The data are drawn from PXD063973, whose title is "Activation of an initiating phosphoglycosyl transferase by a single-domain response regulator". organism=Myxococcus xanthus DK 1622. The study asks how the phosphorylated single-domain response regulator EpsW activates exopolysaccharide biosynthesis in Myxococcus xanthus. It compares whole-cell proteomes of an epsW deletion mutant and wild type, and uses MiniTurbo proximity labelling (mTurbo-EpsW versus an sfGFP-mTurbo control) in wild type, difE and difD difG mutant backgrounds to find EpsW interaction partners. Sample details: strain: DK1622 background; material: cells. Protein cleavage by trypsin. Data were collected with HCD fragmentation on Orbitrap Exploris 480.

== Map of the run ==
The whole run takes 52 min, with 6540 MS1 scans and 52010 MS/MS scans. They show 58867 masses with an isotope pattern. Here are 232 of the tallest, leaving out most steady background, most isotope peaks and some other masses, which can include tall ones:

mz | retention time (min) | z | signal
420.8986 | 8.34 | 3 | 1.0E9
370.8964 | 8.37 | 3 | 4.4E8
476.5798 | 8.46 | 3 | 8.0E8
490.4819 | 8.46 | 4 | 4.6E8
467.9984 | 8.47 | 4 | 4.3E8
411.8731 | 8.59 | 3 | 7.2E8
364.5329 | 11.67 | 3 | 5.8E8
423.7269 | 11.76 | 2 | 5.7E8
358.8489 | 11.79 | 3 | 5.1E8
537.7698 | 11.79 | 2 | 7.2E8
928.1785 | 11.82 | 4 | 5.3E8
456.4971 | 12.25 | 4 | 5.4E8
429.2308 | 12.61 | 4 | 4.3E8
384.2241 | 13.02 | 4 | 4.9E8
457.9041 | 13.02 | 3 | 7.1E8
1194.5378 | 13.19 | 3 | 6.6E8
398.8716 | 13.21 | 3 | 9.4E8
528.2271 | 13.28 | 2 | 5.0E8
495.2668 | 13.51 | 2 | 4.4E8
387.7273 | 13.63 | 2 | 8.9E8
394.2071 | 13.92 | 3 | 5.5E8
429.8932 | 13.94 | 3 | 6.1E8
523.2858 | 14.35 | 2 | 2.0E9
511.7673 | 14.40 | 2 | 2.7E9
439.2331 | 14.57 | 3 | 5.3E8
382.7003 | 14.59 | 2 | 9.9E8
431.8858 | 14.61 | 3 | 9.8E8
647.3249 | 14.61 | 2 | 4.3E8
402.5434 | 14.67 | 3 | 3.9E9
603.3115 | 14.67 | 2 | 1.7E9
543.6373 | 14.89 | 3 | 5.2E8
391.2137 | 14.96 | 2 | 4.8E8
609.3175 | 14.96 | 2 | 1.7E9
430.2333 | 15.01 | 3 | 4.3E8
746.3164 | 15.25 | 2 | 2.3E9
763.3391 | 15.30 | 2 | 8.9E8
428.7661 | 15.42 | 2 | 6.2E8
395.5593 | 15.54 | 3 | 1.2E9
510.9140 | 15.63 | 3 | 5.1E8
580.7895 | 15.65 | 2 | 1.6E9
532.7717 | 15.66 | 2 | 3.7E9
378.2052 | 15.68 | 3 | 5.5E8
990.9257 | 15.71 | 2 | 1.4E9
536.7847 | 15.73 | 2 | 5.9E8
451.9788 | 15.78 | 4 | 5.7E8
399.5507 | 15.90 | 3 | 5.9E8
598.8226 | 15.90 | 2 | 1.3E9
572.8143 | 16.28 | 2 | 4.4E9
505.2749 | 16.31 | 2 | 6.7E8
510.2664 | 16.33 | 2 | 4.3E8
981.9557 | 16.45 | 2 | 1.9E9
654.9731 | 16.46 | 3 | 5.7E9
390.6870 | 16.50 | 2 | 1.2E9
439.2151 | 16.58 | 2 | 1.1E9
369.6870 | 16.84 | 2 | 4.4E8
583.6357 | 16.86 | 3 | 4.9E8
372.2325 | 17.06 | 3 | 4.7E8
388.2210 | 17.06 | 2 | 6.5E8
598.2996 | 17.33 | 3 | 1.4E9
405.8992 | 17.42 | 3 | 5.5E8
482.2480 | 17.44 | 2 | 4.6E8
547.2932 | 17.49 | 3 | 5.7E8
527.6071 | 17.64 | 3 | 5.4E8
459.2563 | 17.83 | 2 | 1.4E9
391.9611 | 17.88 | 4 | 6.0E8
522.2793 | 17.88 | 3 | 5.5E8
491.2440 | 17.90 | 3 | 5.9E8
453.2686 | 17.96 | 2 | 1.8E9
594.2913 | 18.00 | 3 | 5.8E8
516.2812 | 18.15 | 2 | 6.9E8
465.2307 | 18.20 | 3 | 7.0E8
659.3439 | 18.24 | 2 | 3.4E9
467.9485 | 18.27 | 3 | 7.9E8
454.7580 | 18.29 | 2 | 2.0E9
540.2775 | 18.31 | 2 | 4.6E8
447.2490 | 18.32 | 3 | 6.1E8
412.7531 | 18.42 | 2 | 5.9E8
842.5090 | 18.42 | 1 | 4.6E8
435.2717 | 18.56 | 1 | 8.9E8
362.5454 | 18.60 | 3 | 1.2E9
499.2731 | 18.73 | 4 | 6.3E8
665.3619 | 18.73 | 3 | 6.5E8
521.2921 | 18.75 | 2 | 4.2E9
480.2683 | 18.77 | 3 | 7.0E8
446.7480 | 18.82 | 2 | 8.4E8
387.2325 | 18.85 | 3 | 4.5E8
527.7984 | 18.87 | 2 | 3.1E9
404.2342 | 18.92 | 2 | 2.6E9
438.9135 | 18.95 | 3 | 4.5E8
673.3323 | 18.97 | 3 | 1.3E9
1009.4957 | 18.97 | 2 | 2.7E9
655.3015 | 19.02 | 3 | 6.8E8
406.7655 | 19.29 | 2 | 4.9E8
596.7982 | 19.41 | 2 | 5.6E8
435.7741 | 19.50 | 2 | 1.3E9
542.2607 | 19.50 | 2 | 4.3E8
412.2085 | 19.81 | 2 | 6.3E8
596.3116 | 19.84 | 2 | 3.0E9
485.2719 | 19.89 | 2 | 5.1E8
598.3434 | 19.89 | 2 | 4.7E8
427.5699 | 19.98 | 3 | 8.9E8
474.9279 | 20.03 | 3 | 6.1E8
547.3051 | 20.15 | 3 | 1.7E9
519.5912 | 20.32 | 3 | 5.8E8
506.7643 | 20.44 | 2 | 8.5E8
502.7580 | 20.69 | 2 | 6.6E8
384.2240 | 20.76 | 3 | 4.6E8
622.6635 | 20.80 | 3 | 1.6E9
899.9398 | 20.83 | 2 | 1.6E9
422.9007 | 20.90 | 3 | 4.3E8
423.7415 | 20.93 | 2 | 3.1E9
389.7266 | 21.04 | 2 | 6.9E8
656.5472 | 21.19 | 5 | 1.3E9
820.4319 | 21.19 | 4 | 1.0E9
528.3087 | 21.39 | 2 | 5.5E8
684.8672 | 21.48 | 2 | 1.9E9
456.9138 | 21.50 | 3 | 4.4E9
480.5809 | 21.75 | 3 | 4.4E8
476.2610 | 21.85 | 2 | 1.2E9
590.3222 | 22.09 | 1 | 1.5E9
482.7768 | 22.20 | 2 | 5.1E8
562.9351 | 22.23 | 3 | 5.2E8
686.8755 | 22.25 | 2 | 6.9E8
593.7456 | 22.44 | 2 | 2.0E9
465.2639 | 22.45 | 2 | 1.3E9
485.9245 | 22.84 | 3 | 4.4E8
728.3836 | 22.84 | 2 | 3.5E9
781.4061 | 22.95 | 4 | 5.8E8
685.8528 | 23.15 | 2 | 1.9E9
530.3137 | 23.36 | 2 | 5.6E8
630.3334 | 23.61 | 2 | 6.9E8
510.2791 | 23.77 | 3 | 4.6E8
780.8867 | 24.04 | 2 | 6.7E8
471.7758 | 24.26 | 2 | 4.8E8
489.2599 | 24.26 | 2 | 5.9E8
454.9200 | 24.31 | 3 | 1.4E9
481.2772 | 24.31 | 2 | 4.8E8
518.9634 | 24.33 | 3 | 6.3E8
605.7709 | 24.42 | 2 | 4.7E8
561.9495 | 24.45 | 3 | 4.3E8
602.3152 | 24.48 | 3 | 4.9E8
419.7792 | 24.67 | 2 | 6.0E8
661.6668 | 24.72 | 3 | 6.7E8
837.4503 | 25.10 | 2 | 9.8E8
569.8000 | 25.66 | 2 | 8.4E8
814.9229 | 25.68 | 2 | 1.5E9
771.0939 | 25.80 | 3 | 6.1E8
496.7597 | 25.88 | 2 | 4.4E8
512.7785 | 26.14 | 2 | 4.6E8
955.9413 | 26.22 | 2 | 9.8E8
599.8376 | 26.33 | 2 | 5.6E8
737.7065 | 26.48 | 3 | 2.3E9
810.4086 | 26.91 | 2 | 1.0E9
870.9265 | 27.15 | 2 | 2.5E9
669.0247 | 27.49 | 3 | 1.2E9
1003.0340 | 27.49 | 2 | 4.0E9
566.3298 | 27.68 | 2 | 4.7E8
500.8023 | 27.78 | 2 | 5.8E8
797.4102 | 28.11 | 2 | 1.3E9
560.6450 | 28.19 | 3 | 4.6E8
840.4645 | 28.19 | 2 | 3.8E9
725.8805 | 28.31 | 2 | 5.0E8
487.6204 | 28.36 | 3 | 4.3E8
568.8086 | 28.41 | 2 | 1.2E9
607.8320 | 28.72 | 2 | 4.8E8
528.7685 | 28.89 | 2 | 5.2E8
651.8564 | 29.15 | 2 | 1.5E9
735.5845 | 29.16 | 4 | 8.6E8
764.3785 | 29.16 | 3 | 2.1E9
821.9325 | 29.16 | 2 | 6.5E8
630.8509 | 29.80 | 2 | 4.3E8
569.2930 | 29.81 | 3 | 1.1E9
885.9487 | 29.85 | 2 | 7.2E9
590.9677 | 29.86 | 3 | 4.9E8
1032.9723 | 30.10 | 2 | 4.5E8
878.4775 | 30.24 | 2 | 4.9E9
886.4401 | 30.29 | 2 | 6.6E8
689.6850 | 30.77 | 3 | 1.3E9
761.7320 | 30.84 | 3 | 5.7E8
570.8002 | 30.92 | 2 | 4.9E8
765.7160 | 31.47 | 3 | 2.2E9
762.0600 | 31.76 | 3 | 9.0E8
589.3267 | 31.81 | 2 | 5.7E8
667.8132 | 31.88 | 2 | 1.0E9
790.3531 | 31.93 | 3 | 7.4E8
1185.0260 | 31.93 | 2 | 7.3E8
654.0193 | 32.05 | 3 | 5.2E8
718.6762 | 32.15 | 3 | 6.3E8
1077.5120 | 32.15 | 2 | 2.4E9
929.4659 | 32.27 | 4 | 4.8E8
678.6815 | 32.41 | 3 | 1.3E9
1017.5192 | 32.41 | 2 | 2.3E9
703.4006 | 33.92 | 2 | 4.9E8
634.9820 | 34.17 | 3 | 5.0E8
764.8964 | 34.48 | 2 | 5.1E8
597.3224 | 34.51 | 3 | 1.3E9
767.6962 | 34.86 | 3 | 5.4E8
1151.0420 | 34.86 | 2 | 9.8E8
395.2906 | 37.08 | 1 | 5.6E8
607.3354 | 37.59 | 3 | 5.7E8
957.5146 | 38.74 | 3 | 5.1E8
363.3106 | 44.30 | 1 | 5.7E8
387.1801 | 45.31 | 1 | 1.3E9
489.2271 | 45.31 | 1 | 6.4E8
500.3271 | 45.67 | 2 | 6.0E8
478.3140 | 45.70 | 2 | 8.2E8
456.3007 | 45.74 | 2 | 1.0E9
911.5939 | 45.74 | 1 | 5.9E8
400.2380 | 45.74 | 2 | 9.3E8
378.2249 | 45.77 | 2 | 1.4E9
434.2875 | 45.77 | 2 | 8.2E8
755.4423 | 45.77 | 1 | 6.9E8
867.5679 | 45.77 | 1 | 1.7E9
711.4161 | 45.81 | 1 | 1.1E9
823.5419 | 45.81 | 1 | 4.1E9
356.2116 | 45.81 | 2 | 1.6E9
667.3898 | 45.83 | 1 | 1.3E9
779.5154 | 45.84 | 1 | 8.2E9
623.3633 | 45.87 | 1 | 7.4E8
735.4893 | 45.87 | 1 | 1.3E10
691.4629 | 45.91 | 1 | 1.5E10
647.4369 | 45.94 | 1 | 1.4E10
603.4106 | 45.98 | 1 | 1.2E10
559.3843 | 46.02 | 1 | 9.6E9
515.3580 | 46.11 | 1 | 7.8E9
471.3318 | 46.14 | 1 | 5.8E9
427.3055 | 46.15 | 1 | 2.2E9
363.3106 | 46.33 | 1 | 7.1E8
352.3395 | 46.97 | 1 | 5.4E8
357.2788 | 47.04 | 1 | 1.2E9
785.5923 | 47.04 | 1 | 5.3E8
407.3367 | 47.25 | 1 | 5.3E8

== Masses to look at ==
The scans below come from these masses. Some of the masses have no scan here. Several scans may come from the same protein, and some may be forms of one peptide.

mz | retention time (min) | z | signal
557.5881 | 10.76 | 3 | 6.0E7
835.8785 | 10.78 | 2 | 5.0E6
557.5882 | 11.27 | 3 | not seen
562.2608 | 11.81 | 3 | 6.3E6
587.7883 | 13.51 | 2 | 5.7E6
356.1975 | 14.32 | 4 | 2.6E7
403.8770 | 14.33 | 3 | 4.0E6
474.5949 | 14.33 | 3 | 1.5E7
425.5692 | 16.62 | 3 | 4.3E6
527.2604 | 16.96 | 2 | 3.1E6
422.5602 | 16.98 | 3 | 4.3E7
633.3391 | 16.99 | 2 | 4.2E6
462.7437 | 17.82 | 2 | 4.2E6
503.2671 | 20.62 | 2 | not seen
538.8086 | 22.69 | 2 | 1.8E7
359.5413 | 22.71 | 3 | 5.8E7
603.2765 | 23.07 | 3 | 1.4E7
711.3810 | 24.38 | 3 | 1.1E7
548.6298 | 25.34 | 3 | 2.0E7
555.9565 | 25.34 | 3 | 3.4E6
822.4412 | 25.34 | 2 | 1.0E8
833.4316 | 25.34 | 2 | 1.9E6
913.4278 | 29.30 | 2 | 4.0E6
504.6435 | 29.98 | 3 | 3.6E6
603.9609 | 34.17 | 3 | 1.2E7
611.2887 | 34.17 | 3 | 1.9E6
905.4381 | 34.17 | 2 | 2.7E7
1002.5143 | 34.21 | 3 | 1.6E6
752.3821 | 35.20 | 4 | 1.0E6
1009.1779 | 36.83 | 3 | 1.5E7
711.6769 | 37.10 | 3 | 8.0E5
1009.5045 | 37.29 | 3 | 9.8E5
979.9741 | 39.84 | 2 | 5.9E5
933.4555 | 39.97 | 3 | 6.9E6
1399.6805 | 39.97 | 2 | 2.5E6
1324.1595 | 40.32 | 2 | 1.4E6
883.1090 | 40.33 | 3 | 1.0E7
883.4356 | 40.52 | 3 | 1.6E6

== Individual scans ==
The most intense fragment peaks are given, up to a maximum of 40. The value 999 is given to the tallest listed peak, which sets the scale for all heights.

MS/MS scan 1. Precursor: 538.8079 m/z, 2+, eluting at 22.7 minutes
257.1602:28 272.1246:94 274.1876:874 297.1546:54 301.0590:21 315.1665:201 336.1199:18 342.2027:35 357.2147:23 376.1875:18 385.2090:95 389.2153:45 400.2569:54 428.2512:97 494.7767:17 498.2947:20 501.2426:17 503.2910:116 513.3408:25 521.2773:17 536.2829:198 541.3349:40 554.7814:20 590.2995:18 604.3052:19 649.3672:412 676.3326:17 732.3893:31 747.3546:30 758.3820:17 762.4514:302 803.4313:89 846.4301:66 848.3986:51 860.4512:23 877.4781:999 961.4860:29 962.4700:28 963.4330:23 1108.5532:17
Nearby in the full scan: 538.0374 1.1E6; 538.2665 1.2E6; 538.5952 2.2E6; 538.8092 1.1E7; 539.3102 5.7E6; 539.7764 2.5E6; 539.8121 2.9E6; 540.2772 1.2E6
Leading candidate: AKDILFDVR [confident, 99%]
Labelled peaks: 257.1602 = y2-NH3; 274.1876 = y2; 297.1546 = b3-H2O; 315.1665 = b3; 342.2027 = int(DIL); 357.2147 = int(KDI); 376.1875 = int(LFD); 389.2153 = y3; 400.2569 = a4; 428.2512 = b4; 494.7767 = y8-NH3++; 503.2910 = y8++; 513.3408 = a5; 536.2829 = y4; 541.3349 = b5; 649.3672 = y5; 762.4514 = y6; 803.4313 = b7; 860.4512 = y7-NH3; 877.4781 = y7
Probable second peptide in the scan: VGDYAFLTSHAYNR, charge 3, m/z 538.59; its peaks: 272.1246 = b3; 747.3546 = y6; 848.3986 = y7; 961.4860 = y8; 1108.5532 = y9

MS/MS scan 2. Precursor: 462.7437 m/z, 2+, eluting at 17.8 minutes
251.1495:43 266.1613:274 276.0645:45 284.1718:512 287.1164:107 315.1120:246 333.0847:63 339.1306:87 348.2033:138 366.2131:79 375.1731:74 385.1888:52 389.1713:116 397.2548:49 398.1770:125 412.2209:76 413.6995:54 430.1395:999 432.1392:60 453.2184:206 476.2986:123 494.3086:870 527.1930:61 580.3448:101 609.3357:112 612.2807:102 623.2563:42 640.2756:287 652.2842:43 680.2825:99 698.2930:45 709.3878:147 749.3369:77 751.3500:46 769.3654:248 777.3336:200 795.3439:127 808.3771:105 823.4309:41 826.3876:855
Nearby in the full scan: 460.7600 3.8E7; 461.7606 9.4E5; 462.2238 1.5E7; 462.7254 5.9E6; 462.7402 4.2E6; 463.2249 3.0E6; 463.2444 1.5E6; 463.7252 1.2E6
Leading candidate: not identified

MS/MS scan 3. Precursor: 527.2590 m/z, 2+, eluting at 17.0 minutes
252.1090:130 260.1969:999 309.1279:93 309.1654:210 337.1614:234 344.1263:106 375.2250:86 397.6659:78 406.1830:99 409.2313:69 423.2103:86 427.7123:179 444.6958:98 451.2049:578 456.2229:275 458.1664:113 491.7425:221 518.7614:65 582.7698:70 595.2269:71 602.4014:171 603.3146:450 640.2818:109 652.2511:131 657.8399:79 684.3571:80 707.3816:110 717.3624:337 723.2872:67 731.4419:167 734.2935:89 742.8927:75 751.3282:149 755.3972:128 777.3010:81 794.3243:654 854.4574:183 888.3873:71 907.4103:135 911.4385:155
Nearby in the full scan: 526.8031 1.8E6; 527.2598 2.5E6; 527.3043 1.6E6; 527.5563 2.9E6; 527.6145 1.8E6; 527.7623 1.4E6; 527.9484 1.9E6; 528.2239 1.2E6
Leading candidate: AAGHNPMDIK [confident, 99%]
Labelled peaks: 252.1090 = int(HN); 260.1969 = y2; 309.1279 = int(GHN); 309.1654 = a4; 337.1614 = b4; 344.1263 = int(PMD); 375.2250 = y3; 397.6659 = b8++; 406.1830 = int(GHNP); 423.2103 = a5; 427.7123 = y7++; 451.2049 = b5; 456.2229 = y8++; 458.1664 = int(NPMD); 491.7425 = y9++; 603.3146 = y5; 717.3624 = y6; 777.3010 = b8-NH3; 794.3243 = b8; 907.4103 = b9; 911.4385 = y8

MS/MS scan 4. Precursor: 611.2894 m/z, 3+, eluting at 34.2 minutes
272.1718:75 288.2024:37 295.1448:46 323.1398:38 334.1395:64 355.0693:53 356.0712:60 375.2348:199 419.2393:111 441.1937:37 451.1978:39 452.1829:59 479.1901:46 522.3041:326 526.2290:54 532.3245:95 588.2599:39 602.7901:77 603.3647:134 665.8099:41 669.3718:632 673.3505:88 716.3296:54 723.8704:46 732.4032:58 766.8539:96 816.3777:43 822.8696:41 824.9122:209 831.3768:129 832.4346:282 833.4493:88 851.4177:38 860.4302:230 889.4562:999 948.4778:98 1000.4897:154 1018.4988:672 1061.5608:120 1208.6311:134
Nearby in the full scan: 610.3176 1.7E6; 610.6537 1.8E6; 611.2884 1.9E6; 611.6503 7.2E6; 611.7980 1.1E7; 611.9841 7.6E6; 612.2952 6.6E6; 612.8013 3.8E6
Leading candidate: GLETTLDVVEGMQFDR with a sodium ion in place of a proton (+21.982 Da); the site is not settled [tentative, 40%] or LSAETLTGRGC(cam)PGGGGEGR [doubtful, 10%] or something else [tentative, 50%]
Labelled peaks, taking the likeliest candidate: 665.8099 = y11++; 716.3296 = y12++; 766.8539 = y13++; 822.8696 = y14-NH3++; 831.3768 = y14++; 851.4177 = b8

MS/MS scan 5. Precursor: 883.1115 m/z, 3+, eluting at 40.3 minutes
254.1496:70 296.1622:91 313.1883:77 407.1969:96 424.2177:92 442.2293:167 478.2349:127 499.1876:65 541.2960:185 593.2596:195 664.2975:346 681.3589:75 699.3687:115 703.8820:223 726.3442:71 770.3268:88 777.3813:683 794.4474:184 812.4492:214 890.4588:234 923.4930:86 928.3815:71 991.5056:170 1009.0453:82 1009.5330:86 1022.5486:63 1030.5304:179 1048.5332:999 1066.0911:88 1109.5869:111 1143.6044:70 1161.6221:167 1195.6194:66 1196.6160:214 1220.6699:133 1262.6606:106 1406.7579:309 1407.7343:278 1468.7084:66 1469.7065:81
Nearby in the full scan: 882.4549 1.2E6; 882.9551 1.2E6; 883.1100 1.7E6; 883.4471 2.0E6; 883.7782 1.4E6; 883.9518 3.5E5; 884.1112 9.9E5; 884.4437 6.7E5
Leading candidate: EIAQVGTISANGDETIGTIIADAMEK [confident, 99%]
Labelled peaks: 296.1622 = b3-H2O; 313.1883 = int(IAQ); 407.1969 = y3; 424.2177 = b4-H2O; 442.2293 = b4; 478.2349 = y4; 541.2960 = b5; 593.2596 = y5; 664.2975 = y6; 681.3589 = b7-H2O; 699.3687 = b7; 777.3813 = y7; 794.4474 = b8-H2O; 812.4492 = b8; 890.4588 = y8; 991.5056 = y9; 1030.5304 = y10-H2O; 1048.5332 = y10; 1143.6044 = y11-H2O; 1161.6221 = y11; 1262.6606 = y12; 1468.7084 = b15-H2O; 1469.7065 = b15-H2O 13C

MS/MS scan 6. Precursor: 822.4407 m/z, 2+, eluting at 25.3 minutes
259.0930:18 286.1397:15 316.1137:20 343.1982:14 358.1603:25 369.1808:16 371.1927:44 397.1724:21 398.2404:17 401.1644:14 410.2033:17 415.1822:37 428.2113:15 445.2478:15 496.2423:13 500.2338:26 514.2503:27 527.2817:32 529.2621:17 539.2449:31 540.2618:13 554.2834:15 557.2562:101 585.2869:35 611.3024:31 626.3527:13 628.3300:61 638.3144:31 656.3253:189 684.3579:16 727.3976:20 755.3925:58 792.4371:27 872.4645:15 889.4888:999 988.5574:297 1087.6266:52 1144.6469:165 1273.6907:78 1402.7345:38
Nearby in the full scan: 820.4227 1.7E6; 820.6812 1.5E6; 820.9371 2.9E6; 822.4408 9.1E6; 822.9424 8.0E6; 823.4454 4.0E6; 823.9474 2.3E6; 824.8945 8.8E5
Leading candidate: AAVEEGVVPGGGVAYIR [fairly confident, 90%]
Labelled peaks: 259.0930 = int(EE); 286.1397 = int(EGV); 316.1137 = int(EEG); 343.1982 = a4; 358.1603 = int(VEE); 371.1927 = b4; 415.1822 = int(VEEG); 445.2478 = y9++; 500.2338 = b5; 529.2621 = a6; 539.2449 = b6-H2O; 557.2562 = b6; 628.3300 = a7; 638.3144 = b7-H2O; 656.3253 = b7; 727.3976 = a8; 755.3925 = b8; 792.4371 = y8; 872.4645 = y9-NH3; 889.4888 = y9; 988.5574 = y10; 1087.6266 = y11; 1144.6469 = y12; 1273.6907 = y13; 1402.7345 = y14

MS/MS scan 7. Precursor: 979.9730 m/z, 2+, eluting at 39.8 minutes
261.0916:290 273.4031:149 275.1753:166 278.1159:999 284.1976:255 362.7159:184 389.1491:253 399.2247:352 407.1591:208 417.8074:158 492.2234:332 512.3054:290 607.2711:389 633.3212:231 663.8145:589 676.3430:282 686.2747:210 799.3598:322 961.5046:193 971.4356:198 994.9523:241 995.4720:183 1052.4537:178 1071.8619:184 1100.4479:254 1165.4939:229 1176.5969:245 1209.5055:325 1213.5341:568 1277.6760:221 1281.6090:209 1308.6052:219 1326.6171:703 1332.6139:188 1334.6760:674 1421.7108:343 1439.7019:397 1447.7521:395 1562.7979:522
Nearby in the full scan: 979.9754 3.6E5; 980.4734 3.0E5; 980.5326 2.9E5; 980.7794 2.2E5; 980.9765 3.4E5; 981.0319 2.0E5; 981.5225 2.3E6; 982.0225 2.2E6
Leading candidate: AAGDNQELGDELLLIEMQ [fairly confident, 90%]
Labelled peaks: 261.0916 = y2-NH3; 278.1159 = y2; 389.1491 = y3-H2O; 407.1591 = y3; 633.3212 = y5; 686.2747 = b7; 799.3598 = b8; 1100.4479 = b11; 1213.5341 = b12; 1308.6052 = b13-H2O; 1326.6171 = b13; 1439.7019 = b14

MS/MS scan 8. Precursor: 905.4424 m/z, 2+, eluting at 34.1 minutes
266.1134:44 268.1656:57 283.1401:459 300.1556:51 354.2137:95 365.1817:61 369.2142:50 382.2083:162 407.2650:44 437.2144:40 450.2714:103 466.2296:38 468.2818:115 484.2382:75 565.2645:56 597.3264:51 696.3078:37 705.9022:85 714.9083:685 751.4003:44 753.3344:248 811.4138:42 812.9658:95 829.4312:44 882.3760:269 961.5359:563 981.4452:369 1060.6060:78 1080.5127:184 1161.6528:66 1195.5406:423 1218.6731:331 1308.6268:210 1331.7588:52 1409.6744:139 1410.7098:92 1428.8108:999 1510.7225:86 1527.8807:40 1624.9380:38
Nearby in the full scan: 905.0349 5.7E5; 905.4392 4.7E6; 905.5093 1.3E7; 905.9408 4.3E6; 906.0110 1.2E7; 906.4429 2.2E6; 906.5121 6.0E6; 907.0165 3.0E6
Leading candidate: GLETTLDVVEGMQFDR [confident, 99%]
Labelled peaks: 300.1556 = b3; 437.2144 = y3; 484.2382 = b5-H2O; 597.3264 = b6-H2O; 696.3078 = y5; 753.3344 = y6; 811.4138 = b8-H2O; 829.4312 = b8; 882.3760 = y7; 981.4452 = y8; 1080.5127 = y9; 1195.5406 = y10; 1308.6268 = y11; 1409.6744 = y12; 1510.7225 = y13
Probable second peptide in the scan: NAPVPIGTVPIYQALEK, charge 2, m/z 905.51; its peaks: 283.1401 = b3; 382.2083 = b4; 751.4003 = y6; 961.5359 = y8; 1060.6060 = y9; 1161.6528 = y10; 1218.6731 = y11; 1331.7588 = y12; 1428.8108 = y13; 1527.8807 = y14; 1624.9380 = y15

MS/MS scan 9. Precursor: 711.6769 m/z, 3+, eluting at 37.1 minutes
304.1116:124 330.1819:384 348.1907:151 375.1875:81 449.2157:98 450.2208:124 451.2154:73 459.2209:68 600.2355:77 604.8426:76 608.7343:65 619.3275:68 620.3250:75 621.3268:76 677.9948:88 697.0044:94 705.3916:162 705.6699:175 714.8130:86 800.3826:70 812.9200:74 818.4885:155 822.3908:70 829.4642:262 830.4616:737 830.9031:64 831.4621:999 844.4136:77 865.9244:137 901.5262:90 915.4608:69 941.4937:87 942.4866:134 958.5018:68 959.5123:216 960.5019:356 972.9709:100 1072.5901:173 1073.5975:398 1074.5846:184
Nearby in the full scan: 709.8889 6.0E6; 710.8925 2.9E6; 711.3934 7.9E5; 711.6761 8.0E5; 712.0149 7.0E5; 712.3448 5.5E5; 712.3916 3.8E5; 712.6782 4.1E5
Leading candidate: TSDVAGDGTTTATVLAQAIFR with a calcium ion in place of two protons (+37.947 Da); the site is not settled [tentative, 40%] or something else [tentative, 60%]
Labelled peaks: 304.1116 = b3; 677.9948 = y20+++; 705.6699 = precursor-H2O+++; 818.4885 = y7; 865.9244 = y17++; 915.4608 = y18++; 972.9709 = y19++

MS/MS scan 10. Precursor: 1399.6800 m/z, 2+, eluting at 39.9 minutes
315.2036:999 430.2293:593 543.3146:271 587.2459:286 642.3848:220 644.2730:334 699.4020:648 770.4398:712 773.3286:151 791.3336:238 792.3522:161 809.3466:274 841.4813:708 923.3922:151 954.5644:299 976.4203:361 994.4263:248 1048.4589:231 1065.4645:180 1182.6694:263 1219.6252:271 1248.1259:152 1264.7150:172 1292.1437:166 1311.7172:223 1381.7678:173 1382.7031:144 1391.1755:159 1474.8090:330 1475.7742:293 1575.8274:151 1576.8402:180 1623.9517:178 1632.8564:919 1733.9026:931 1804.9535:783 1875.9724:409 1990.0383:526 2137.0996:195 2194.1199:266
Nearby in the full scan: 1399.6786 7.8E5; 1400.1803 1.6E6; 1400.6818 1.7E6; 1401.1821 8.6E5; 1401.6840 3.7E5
Leading candidate: ESSGPFGFNAATGTYEDLLAAGVIDPAK [confident, 99%]
Labelled peaks: 315.2036 = y3; 430.2293 = y4; 543.3146 = y5; 587.2459 = b6-H2O; 642.3848 = y6; 644.2730 = b7-H2O; 699.4020 = y7; 770.4398 = y8; 791.3336 = b8-H2O; 809.3466 = b8; 841.4813 = y9; 923.3922 = b9; 954.5644 = y10; 976.4203 = b10-H2O; 994.4263 = b10; 1065.4645 = b11; 1182.6694 = y12; 1219.6252 = y24++; 1248.1259 = y25++; 1311.7172 = y13; 1391.1755 = precursor-NH3++; 1575.8274 = y15; 1576.8402 = y15 13C; 1632.8564 = y16; 1733.9026 = y17; 1804.9535 = y18; 1875.9724 = y19; 1990.0383 = y20; 2137.0996 = y21; 2194.1199 = y22

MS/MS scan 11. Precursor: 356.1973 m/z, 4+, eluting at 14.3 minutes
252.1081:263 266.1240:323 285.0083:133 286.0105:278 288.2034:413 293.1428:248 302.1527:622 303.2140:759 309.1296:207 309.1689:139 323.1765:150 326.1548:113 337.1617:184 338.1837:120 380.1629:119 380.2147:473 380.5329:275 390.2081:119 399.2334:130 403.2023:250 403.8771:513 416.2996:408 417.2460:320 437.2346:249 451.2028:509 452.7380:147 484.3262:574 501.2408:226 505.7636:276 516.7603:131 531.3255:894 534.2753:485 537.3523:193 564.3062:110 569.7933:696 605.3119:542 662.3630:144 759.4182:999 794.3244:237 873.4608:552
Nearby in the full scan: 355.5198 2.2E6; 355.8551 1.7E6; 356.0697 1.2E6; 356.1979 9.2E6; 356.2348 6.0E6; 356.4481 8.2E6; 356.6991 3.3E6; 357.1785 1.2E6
Leading candidate: LVAAGHNPMDIKR [confident, 99%]
Labelled peaks: 252.1081 = int(HN); 266.1240 = int(AGH); 303.2140 = y2; 309.1296 = int(GHN); 323.1765 = b7-H2O++; 337.1617 = int(AAGH); 380.2147 = y6++; 403.8771 = y11+++; 416.2996 = y3; 437.2346 = y7++; 505.7636 = y8++; 531.3255 = y4; 534.2753 = y9++; 569.7933 = y10++; 605.3119 = y11++; 662.3630 = y5; 759.4182 = y6; 873.4608 = y7

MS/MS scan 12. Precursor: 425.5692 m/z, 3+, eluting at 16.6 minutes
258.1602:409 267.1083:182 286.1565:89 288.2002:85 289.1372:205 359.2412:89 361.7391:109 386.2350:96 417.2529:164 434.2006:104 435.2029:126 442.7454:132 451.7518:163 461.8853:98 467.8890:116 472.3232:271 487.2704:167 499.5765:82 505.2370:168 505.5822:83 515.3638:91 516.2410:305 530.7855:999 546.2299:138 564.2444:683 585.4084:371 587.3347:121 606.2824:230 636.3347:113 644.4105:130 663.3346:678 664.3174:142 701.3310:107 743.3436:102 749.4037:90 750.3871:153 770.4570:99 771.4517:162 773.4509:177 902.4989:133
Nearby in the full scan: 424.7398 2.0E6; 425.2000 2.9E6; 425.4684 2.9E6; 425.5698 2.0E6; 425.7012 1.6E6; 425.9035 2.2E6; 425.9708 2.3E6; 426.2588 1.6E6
Leading candidate: TLSAEEEKVLR [confident, 99%]
Labelled peaks: 288.2002 = y2; 442.7454 = y7-H2O++; 451.7518 = y7++; 487.2704 = y8++; 515.3638 = y4; 530.7855 = y9++; 587.3347 = y10++; 644.4105 = y5; 773.4509 = y6; 902.4989 = y7

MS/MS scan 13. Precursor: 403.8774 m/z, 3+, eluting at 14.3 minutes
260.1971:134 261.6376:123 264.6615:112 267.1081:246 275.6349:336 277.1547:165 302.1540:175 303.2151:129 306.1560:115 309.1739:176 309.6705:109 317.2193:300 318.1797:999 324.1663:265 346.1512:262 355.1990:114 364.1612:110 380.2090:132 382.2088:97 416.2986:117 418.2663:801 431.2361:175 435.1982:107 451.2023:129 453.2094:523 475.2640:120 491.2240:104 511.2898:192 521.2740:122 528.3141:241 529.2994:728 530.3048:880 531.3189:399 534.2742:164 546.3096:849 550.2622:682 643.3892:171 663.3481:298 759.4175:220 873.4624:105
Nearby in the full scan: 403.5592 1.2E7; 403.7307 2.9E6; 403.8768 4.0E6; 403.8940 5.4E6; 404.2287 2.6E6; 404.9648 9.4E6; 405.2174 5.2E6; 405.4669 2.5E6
Relative to scan 3, this peptide measures about 156.11 Da heavier. Shared peaks include scan 3's b5. Shifted by that mass, divided by the ion's charge: scan 3's y2 to 416.2986 (y3 here), y3 to 531.3189 (y4 here), y5 to 759.4175 (y6 here), y6 to 873.4624 (y7 here), y8++ to 534.2742 (y9++ here).
Leading candidate: AAGHNPMDIKR [fairly confident, 90%]
Labelled peaks: 303.2151 = y2; 380.2090 = y6++; 416.2986 = y3; 451.2023 = b5; 531.3189 = y4; 534.2742 = y9++; 759.4175 = y6; 873.4624 = y7

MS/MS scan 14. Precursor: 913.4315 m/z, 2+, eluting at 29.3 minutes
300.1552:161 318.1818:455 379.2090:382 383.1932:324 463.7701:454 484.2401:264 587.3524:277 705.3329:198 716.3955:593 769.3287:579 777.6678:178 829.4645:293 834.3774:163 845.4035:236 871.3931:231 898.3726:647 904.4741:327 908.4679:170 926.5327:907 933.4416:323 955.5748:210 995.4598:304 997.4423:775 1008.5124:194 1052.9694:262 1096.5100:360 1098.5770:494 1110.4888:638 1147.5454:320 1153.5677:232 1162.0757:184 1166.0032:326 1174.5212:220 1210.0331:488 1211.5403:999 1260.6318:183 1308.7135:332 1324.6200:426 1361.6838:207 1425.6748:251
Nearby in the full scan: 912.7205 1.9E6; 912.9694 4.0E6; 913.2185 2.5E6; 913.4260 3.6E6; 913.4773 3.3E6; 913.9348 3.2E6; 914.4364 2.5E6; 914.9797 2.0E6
Relative to scan 8, this peptide measures about 15.98 Da heavier. Shared peaks include that scan's b3. Moved by the same mass: scan 8's y6 to 769.3287, y7 to 898.3726, y8 to 997.4423, y9 to 1096.5100, y10 to 1211.5403.
Leading candidate: GLETTLDVVEGM(ox)QFDR [confident, 99%]
Labelled peaks: 300.1552 = b3; 383.1932 = b4-H2O; 484.2401 = b5-H2O; 705.3329 = y6-CH4SO; 769.3287 = y6; 834.3774 = y7-CH4SO; 898.3726 = y7; 933.4416 = y8-CH4SO; 997.4423 = y8; 1096.5100 = y9; 1147.5454 = y10-CH4SO; 1211.5403 = y10; 1324.6200 = y11; 1425.6748 = y12
Probable second peptide in the scan: QALDSAGLKPEQVSYVEAHGTGTPIGDPIEVEALR, charge 4, m/z 912.72; its peaks: 587.3524 = y5; 716.3955 = y6; 926.5327 = y8; 1098.5770 = y10; 1308.7135 = y12

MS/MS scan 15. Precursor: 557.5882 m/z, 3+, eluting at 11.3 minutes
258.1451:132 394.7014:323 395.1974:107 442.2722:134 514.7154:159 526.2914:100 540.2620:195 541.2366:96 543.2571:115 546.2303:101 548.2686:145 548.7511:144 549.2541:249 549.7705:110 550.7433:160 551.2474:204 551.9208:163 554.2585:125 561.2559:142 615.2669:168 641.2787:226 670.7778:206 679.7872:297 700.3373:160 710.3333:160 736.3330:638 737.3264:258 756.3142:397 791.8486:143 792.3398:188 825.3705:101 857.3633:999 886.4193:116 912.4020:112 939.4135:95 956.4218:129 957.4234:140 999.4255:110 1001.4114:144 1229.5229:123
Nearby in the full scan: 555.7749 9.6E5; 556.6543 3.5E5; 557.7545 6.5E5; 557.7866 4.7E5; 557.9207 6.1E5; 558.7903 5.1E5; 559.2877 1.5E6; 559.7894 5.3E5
Leading candidate: AQIEETSSDYDREK [confident, 99%]
Labelled peaks: 258.1451 = y2-H2O; 550.7433 = y9++; 551.2474 = y9++ 13C; 615.2669 = y10++; 670.7778 = y11-H2O++; 679.7872 = y11++; 736.3330 = y12++; 791.8486 = y13-NH3++; 825.3705 = y6; 912.4020 = y7; 999.4255 = y8; 1229.5229 = y10
Probable second peptide in the scan: TGVTDSDYTR, charge 2, m/z 557.75; its peaks: 554.2585 = y4; 756.3142 = y6; 857.3633 = y7; 956.4218 = y8

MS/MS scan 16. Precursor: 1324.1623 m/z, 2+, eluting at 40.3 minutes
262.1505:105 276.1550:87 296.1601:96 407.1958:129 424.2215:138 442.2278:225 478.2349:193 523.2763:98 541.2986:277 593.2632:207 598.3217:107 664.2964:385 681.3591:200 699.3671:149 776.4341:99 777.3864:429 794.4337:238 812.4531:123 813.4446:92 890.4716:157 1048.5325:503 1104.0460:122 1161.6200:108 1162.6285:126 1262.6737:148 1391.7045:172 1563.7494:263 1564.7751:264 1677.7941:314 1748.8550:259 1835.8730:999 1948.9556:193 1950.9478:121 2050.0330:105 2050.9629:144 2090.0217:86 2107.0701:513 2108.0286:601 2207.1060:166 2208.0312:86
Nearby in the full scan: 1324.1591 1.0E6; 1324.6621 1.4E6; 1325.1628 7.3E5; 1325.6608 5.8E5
The same neutral mass as scan 5, in a different charge state and at about the same time. The peaks in common include scan 5's y4, y5, y6, y7, y8, y10, y11 and y12.
Leading candidate: EIAQVGTISANGDETIGTIIADAMEK [confident, 99%]
Labelled peaks: 276.1550 = y2; 296.1601 = b3-H2O; 407.1958 = y3; 424.2215 = b4-H2O; 442.2278 = b4; 478.2349 = y4; 541.2986 = b5; 593.2632 = y5; 598.3217 = b6; 664.2964 = y6; 681.3591 = b7-H2O; 699.3671 = b7; 777.3864 = y7; 794.4337 = b8-H2O; 812.4531 = b8; 890.4716 = y8; 1048.5325 = y10; 1161.6200 = y11; 1162.6285 = y11 13C; 1262.6737 = y12; 1391.7045 = y13; 1563.7494 = y15; 1677.7941 = y16; 1748.8550 = y17; 1835.8730 = y18; 1948.9556 = y19; 2050.0330 = y20; 2090.0217 = y21-NH3

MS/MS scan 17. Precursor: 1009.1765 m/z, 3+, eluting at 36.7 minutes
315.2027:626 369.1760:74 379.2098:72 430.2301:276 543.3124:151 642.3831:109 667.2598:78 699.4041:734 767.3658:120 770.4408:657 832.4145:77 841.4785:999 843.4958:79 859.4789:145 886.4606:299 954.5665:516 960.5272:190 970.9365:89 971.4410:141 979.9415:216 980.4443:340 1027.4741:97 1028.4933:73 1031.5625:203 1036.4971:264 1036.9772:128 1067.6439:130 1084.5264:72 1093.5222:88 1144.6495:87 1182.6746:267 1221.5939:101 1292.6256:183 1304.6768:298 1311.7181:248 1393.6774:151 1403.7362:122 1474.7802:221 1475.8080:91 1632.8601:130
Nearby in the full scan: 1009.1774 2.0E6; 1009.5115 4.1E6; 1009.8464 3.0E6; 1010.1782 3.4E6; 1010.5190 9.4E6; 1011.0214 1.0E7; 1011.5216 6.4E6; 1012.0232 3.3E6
Compared with scan 10, the neutral mass is about 227.16 Da heavier. The peaks in common include scan 10's y6, y7, y8, y9, y10, y12, y13 and y16. Moved by the same mass: scan 10's b10 to 1221.5939 (b12 here), b11 to 1292.6256 (b13 here).
Leading candidate: VKESSGPFGFNAATGTYEDLLAAGVIDPAK [confident, 99%]
Labelled peaks: 315.2027 = y3; 430.2301 = y4; 543.3124 = y5; 642.3831 = y6; 699.4041 = y7; 767.3658 = b16-H2O++; 770.4408 = y8; 832.4145 = b8; 841.4785 = y9; 954.5665 = y10; 970.9365 = b19-H2O++; 971.4410 = b19-H2O++ 13C; 979.9415 = b19++; 980.4443 = b19++ 13C; 1027.4741 = b20-H2O++; 1067.6439 = y11; 1182.6746 = y12; 1221.5939 = b12; 1292.6256 = b13; 1311.7181 = y13; 1393.6774 = b14; 1474.7802 = y14; 1632.8601 = y16

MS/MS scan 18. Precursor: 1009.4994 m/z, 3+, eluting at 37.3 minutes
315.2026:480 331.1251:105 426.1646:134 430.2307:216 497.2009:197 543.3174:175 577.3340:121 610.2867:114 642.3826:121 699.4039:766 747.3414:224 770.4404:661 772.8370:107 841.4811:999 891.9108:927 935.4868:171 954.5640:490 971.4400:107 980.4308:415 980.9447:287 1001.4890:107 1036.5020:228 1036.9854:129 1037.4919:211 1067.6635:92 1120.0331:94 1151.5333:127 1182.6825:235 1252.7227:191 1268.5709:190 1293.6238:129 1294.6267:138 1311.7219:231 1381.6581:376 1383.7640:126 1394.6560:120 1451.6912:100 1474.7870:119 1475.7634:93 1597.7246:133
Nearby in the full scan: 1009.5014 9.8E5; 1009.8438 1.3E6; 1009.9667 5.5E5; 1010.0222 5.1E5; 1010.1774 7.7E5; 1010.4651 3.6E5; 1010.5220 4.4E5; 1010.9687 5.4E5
Compared with scan 17, the neutral mass is about 0.97 Da heavier. The peaks in common include scan 17's y7, y8, y9, y10, y11, y12, y13 and y14. Shifted by that mass, divided by the ion's charge: scan 17's b14 to 1394.6560, b19++ to 980.4308.
Leading candidate: VKESSGPFGFN(deam)AATGTYEDLLAAGVIDPAK [leaning, 75%] or something else [doubtful, 25%]
Labelled peaks: 315.2026 = y3; 430.2307 = y4; 543.3174 = y5; 642.3826 = y6; 699.4039 = y7; 770.4404 = y8; 841.4811 = y9; 954.5640 = y10; 971.4400 = b19-H2O++; 980.4308 = b19++; 1036.5020 = b10; 1036.9854 = b20++; 1037.4919 = b20++ 13C; 1067.6635 = y11; 1120.0331 = b22-H2O++; 1151.5333 = b11; 1182.6825 = y12; 1293.6238 = b13; 1294.6267 = b13 13C; 1311.7219 = y13; 1394.6560 = b14; 1451.6912 = b15; 1474.7870 = y14

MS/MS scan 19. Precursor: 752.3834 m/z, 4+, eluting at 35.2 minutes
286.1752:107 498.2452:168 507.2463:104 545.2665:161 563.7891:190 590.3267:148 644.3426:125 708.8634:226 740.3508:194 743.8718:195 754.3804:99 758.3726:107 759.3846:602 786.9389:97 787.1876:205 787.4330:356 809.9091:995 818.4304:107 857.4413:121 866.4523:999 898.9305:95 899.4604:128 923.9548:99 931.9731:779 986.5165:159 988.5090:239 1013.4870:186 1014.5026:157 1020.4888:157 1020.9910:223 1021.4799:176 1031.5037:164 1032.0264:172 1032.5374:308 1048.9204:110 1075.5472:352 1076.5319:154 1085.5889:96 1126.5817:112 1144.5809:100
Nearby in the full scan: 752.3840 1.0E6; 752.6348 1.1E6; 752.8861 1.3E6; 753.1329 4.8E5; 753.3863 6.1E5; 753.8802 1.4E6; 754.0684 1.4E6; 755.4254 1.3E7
Leading candidate: TALQN(deam)AASVSSLMLTTEAMVAERPKEEK [leaning, 80%] or TALQ(deam)NAASVSSLMLTTEAMVAERPKEEK [doubtful, 10%]
Labelled peaks, taking the likeliest candidate: 286.1752 = b3; 644.3426 = y11++; 708.8634 = y12++; 740.3508 = b8-H2O; 758.3726 = b8; 759.3846 = y13++; 809.9091 = y14++; 857.4413 = b9; 866.4523 = y15++; 931.9731 = y16++; 986.5165 = y8; 988.5090 = y17++; 1013.4870 = b11-H2O; 1031.5037 = b11; 1032.0264 = y18++; 1075.5472 = y19++; 1085.5889 = y9; 1126.5817 = b12-H2O; 1144.5809 = b12

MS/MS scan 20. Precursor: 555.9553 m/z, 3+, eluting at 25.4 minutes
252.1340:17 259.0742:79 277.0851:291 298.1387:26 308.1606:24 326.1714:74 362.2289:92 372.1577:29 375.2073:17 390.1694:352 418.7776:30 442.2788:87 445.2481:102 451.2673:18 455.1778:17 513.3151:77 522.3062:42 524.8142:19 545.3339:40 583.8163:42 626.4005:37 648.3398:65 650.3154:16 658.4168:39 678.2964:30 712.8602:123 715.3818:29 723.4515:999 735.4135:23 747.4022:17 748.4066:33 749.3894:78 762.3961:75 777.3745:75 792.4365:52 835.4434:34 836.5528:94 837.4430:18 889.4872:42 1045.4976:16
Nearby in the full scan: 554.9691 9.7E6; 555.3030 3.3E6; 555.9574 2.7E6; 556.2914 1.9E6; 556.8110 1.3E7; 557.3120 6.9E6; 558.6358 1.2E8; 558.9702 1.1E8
Against scan 6, this peptide measures about 21.98 Da heavier. The peaks in common include that scan's y8, y9 and y9++. Moved by the same mass: scan 6's b8 to 777.3745.
Leading candidate: AAVEEGVVPGGGVAYIR with a sodium ion in place of a proton (+21.982 Da) (unlocalised) [fairly confident, 90%]
Labelled peaks: 445.2481 = y9++; 451.2673 = y3; 522.3062 = y4; 648.3398 = y13++; 712.8602 = y14++; 735.4135 = y7; 762.3961 = y15++; 777.3745 = b8; 792.4365 = y8; 889.4872 = y9; 1045.4976 = b12

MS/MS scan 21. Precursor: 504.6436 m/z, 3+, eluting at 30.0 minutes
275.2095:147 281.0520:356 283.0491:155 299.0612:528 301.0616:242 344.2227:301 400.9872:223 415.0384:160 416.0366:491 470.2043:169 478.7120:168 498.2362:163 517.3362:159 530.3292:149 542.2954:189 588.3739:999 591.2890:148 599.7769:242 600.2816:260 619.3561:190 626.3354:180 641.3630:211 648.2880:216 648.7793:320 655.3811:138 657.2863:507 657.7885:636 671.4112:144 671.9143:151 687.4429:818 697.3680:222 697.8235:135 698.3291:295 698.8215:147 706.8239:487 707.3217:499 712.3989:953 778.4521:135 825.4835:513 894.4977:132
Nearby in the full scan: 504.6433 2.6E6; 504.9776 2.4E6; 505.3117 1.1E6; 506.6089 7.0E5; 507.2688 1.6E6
Leading candidate: GIDKAVGAIVAELKK [confident, 99%]
Labelled peaks: 275.2095 = y2; 344.2227 = y6++; 517.3362 = y4; 588.3739 = y5; 619.3561 = b13++; 641.3630 = b7; 671.4112 = y13++; 671.9143 = y13++ 13C; 687.4429 = y6; 712.3989 = b8; 825.4835 = b9

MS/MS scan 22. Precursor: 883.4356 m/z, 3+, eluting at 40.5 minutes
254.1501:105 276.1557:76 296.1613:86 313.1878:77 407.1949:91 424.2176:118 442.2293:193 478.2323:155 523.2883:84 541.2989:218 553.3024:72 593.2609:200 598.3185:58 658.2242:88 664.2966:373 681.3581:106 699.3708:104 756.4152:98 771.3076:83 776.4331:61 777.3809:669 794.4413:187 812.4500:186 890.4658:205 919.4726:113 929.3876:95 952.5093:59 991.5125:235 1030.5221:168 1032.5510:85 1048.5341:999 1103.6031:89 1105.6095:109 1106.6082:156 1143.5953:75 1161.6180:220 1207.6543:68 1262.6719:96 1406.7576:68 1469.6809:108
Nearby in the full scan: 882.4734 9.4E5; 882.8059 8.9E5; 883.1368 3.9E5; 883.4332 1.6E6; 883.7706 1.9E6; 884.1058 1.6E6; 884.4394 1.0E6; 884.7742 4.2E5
Compared with scan 5, the neutral mass is about 0.97 Da heavier. Recurring here: scan 5's y5, y6, y7, y8, y9, y10, y11 and y12.
Leading candidate: EIAQVGTISAN(deam)GDETIGTIIADAMEK [fairly confident, 90%]
Labelled peaks: 276.1557 = y2; 296.1613 = b3-H2O; 313.1878 = int(IAQ); 407.1949 = y3; 424.2176 = b4-H2O; 442.2293 = b4; 478.2323 = y4; 523.2883 = b5-H2O; 541.2989 = b5; 593.2609 = y5; 598.3185 = b6; 664.2966 = y6; 681.3581 = b7-H2O; 699.3708 = b7; 777.3809 = y7; 794.4413 = b8-H2O; 812.4500 = b8; 890.4658 = y8; 952.5093 = b10-H2O; 991.5125 = y9; 1030.5221 = y10-H2O; 1048.5341 = y10; 1161.6180 = y11; 1262.6719 = y12; 1469.6809 = b15-H2O

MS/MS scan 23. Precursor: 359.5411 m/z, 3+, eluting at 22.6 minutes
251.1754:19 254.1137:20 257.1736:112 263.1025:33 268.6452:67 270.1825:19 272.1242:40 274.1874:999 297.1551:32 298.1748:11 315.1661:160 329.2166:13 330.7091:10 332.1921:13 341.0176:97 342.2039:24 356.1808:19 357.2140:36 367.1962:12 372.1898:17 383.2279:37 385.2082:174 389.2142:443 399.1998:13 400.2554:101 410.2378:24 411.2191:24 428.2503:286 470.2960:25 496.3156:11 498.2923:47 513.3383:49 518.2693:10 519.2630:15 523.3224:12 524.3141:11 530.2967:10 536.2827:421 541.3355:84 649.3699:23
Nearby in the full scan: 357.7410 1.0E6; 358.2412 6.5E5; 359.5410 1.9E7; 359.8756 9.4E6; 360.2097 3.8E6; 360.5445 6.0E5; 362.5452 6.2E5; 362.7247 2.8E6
The same neutral mass as scan 1, at another charge and at about the same time. The peaks in common include that scan's b3, b4, b5, y2, y3, y4 and y5.
Leading candidate: AKDILFDVR [confident, 99%]
Labelled peaks: 263.1025 = int(FD); 268.6452 = y4++; 274.1874 = y2; 297.1551 = b3-H2O; 315.1661 = b3; 342.2039 = int(DIL); 357.2140 = int(KDI); 372.1898 = y3-NH3; 389.2142 = y3; 400.2554 = a4; 410.2378 = b4-H2O; 411.2191 = b4-NH3; 428.2503 = b4; 470.2960 = int(KDIL); 513.3383 = a5; 518.2693 = y4-H2O; 523.3224 = b5-H2O; 536.2827 = y4; 541.3355 = b5; 649.3699 = y5

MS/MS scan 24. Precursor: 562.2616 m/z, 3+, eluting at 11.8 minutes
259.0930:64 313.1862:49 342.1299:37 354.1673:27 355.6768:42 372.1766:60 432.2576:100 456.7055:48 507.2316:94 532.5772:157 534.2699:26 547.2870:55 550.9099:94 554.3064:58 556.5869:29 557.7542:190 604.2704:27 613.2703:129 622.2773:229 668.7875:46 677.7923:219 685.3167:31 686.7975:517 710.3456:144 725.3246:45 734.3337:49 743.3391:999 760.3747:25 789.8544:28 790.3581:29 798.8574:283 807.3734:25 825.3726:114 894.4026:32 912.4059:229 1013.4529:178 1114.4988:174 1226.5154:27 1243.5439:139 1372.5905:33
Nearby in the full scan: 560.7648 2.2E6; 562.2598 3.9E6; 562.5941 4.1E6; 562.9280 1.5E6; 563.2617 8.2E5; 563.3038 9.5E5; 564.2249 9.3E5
Leading candidate: none found

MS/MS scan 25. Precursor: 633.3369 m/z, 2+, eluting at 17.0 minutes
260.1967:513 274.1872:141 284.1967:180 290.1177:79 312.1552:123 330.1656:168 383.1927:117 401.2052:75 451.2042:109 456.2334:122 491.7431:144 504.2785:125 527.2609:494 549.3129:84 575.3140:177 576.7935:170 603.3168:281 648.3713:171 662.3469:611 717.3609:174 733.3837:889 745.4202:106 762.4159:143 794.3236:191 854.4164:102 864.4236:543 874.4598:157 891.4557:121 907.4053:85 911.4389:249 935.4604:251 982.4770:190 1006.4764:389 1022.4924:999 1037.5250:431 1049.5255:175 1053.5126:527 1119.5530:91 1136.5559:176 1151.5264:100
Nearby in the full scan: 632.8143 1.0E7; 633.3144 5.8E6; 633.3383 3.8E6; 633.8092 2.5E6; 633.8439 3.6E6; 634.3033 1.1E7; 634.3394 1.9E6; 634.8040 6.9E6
Compared with scan 11, the neutral mass is about 156.10 Da lighter. Moved by the same mass, divided by the ion's charge: that scan's y3 to 260.1967 (y2 here), y6 to 603.3168 (y5 here), y7 to 717.3609 (y6 here), y10++ to 491.7431 (y9++ here), y11++ to 527.2609 (y10++ here).
Leading candidate: LVAAGHNPMDIK [confident, 99%]
Labelled peaks: 260.1967 = y2; 284.1967 = b3; 491.7431 = y9++; 527.2609 = y10++; 549.3129 = b6; 576.7935 = y11++; 603.3168 = y5; 717.3609 = y6; 854.4164 = y7; 891.4557 = b9; 911.4389 = y8; 982.4770 = y9; 1006.4764 = b10; 1053.5126 = y10; 1119.5530 = b11
Probable second peptide in the scan: LESAMASATEVR, charge 2, m/z 632.81; its peaks: 274.1872 = y2; 330.1656 = b3; 401.2052 = b4; 504.2785 = y4; 575.3140 = y5; 662.3469 = y6; 733.3837 = y7; 864.4236 = y8; 935.4604 = y9; 1022.4924 = y10

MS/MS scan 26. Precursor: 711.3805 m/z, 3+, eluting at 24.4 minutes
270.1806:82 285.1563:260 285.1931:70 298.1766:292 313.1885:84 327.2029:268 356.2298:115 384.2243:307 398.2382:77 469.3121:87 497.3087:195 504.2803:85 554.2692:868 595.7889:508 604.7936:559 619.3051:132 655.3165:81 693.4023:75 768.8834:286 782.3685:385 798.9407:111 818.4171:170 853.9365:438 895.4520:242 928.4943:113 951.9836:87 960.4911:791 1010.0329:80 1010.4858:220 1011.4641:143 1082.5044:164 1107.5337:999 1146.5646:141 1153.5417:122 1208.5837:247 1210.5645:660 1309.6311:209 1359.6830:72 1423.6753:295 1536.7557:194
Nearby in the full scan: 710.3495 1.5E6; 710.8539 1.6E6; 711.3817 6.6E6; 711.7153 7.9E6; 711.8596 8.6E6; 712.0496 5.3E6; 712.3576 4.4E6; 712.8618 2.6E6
Leading candidate: LVGGVAVINVGAATETEM(ox)KEK [confident, 99%]
Labelled peaks: 270.1806 = b3; 285.1563 = int(GGVA); 313.1885 = int(VGGV); 327.2029 = b4; 384.2243 = int(INVG); 398.2382 = int(AVIN); 469.3121 = a6; 497.3087 = b6; 655.3165 = y12++; 768.8834 = y14++; 818.4171 = y15++; 853.9365 = y16++; 928.4943 = y19-CH4SO++; 951.9836 = y19-NH3++; 960.4911 = y19++; 1010.0329 = y20++; 1011.4641 = y8; 1082.5044 = y9; 1146.5646 = y11-CH4SO; 1153.5417 = y10; 1210.5645 = y11; 1309.6311 = y12; 1359.6830 = y13-CH4SO; 1423.6753 = y13; 1536.7557 = y14

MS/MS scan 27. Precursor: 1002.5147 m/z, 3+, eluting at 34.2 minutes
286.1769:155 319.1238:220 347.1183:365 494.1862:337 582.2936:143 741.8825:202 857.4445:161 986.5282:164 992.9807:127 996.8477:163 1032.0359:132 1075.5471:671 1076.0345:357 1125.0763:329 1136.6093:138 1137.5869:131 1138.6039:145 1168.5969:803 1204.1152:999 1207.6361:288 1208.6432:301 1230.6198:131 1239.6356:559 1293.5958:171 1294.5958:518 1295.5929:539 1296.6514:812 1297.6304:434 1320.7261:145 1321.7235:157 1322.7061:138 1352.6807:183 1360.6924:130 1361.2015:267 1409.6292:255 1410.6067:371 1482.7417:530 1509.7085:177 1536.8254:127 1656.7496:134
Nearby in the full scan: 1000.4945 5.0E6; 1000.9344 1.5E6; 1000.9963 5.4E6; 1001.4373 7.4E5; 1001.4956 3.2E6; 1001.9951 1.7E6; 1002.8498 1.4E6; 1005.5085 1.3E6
Leading candidate: TALQNAASVSSLMLTTEAMVAERPKEEK [fairly confident, 90%]
Labelled peaks: 286.1769 = b3; 582.2936 = b6-NH3; 857.4445 = y15-H2O++; 986.5282 = y8; 996.8477 = precursor-NH3+++; 1032.0359 = y18++; 1075.5471 = y19++; 1125.0763 = y20++; 1168.5969 = y21++; 1204.1152 = y22++; 1230.6198 = y23-H2O++; 1239.6356 = y23++; 1296.6514 = y24++; 1360.6924 = y25++; 1361.2015 = y25++ 13C

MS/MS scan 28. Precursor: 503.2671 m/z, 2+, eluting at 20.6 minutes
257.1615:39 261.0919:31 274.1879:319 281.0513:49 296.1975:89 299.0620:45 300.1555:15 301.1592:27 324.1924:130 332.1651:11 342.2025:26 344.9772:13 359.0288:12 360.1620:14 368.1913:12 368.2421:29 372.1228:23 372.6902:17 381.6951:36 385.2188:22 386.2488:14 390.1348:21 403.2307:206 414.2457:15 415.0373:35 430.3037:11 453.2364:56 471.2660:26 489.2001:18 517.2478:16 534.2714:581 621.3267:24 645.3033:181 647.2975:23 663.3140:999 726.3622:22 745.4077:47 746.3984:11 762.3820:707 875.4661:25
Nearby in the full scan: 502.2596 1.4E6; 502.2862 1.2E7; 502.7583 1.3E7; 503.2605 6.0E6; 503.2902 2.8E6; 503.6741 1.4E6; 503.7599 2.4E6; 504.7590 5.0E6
Leading candidate: M(ox)IAEDLGIK [fairly confident, 90%]
Labelled peaks: 332.1651 = b3; 430.3037 = y4; 471.2660 = precursor-CH4SO++; 745.4077 = y7
Probable second peptide in the scan: ELVEMEVR, charge 2, m/z 502.76; its peaks: 274.1879 = y2; 342.2025 = b3; 403.2307 = y3; 534.2714 = y4; 663.3140 = y5; 762.3820 = y6; 875.4661 = y7

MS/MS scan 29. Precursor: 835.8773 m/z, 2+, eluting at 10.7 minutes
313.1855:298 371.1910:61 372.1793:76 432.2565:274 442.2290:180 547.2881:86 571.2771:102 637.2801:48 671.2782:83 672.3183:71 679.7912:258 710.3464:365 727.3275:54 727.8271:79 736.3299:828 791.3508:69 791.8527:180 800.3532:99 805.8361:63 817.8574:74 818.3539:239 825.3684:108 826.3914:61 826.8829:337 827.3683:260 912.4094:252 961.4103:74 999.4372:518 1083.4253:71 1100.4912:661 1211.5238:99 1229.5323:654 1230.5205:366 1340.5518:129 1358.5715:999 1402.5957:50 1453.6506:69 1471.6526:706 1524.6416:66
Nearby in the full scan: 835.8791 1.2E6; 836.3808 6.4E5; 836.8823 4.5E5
The same neutral mass as scan 15, in a different charge state. The peaks in common include that scan's y6, y7, y8, y10, y11++ and y12++.
Leading candidate: AQIEETSSDYDREK [confident, 99%]
Labelled peaks: 313.1855 = b3; 371.1910 = int(QIE); 372.1793 = int(IEE); 432.2565 = y3; 442.2290 = b4; 547.2881 = y4; 571.2771 = b5; 671.2782 = y11-NH3++; 672.3183 = b6; 679.7912 = y11++; 710.3464 = y5; 727.3275 = y12-H2O++; 727.8271 = y12-H2O++ 13C; 736.3299 = y12++; 791.3508 = y13-H2O++; 791.8527 = y13-NH3++; 800.3532 = y13++; 825.3684 = y6; 826.8829 = precursor-H2O++; 827.3683 = precursor-NH3++; 912.4094 = y7; 961.4103 = b9; 999.4372 = y8; 1100.4912 = y9; 1211.5238 = y10-H2O; 1229.5323 = y10; 1340.5518 = y11-H2O; 1358.5715 = y11; 1453.6506 = y12-H2O; 1471.6526 = y12; 1524.6416 = b13

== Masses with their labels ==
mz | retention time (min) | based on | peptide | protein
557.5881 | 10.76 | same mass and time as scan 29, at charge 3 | AQIEETSSDYDREK | groEL2
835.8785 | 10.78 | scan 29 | AQIEETSSDYDREK | groEL2
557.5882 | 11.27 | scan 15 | AQIEETSSDYDREK | groEL2
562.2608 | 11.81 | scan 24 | unlabelled | -
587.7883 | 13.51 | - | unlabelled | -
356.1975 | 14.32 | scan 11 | LVAAGHNPMDIKR | groEL2
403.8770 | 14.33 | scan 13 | AAGHNPMDIKR | groEL2
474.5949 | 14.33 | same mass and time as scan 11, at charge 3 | LVAAGHNPMDIKR | groEL2
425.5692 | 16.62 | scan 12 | TLSAEEEKVLR | Uncharacterized protein (Q1DCE7)
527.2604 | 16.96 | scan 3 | AAGHNPMDIK | groEL2
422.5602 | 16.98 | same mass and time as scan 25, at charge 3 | LVAAGHNPMDIK | groEL2
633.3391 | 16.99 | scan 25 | LVAAGHNPMDIK | groEL2
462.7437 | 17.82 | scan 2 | unlabelled | -
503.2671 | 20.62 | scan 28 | M(ox)IAEDLGIK | groEL2
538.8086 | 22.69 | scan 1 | AKDILFDVR | groEL2
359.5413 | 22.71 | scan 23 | AKDILFDVR | groEL2
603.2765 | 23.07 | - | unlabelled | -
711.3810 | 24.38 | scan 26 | LVGGVAVINVGAATETEM(ox)KEK | groEL2 (or a close relative)
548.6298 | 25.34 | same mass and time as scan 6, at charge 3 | AAVEEGVVPGGGVAYIR | groEL2
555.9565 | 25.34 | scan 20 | AAVEEGVVPGGGVAYIR with a sodium ion in place of a proton (+21.982 Da) (unlocalised) | groEL2
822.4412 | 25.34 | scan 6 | AAVEEGVVPGGGVAYIR | groEL2
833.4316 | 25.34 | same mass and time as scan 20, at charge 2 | AAVEEGVVPGGGVAYIR plus a sodium ion in place of a proton (+21.982 Da), site not determined | groEL2
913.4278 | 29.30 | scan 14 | GLETTLDVVEGM(ox)QFDR | groEL2 (or a close relative)
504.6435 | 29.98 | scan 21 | GIDKAVGAIVAELKK | groEL2
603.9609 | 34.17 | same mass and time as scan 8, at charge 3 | GLETTLDVVEGMQFDR | groEL2 (or a close relative)
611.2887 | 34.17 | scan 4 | GLETTLDVVEGMQFDR, carrying a sodium ion in place of a proton (+21.982 Da) at an undetermined site (only a guess) | groEL2 (or a close relative), if the peptide is right
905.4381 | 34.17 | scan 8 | GLETTLDVVEGMQFDR | groEL2 (or a close relative)
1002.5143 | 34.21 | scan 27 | TALQNAASVSSLMLTTEAMVAERPKEEK | groEL2
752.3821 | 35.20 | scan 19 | TALQN(deam)AASVSSLMLTTEAMVAERPKEEK (site uncertain) | groEL2
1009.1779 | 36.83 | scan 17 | VKESSGPFGFNAATGTYEDLLAAGVIDPAK | groEL2
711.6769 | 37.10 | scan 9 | TSDVAGDGTTTATVLAQAIFR with a calcium ion in place of two protons (+37.947 Da) (unlocalised) (only a guess) | groEL2, if the peptide is right
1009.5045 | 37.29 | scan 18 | VKESSGPFGFN(deam)AATGTYEDLLAAGVIDPAK (uncertain) | groEL2, if the peptide is right
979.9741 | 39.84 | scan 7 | AAGDNQELGDELLLIEMQ | Uncharacterized protein (Q1DCE7)
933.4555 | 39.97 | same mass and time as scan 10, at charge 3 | ESSGPFGFNAATGTYEDLLAAGVIDPAK | groEL2
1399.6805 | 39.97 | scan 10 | ESSGPFGFNAATGTYEDLLAAGVIDPAK | groEL2
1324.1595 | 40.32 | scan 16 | EIAQVGTISANGDETIGTIIADAMEK | groEL2
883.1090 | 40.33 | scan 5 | EIAQVGTISANGDETIGTIIADAMEK | groEL2
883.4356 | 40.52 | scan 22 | EIAQVGTISAN(deam)GDETIGTIIADAMEK | groEL2

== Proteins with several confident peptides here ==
- Scans 1, 3, 5, 6, 8, 10, 11, 13, 14, 15, 16, 17, 19, 20, 21, 22, 23, 25, 26, 27, 28 and 29: 15 peptides of Chaperonin GroEL 2 (groEL2, Q1D2S1). These scans cover residues 2-10, 105-132, 142-167, 181-196, 299-307, 350-363, 371-391, 404-420, 467-496 and 500-527 of its 549 residues. 2 of the peptides could also come from a close relative. Scans 4, 9 and 18 may belong here too.
- Scans 7 and 12: 2 peptides of Uncharacterized protein (MXAN_1419, Q1DCE7). These scans cover residues 87-97 and 114-131 of its 178 residues.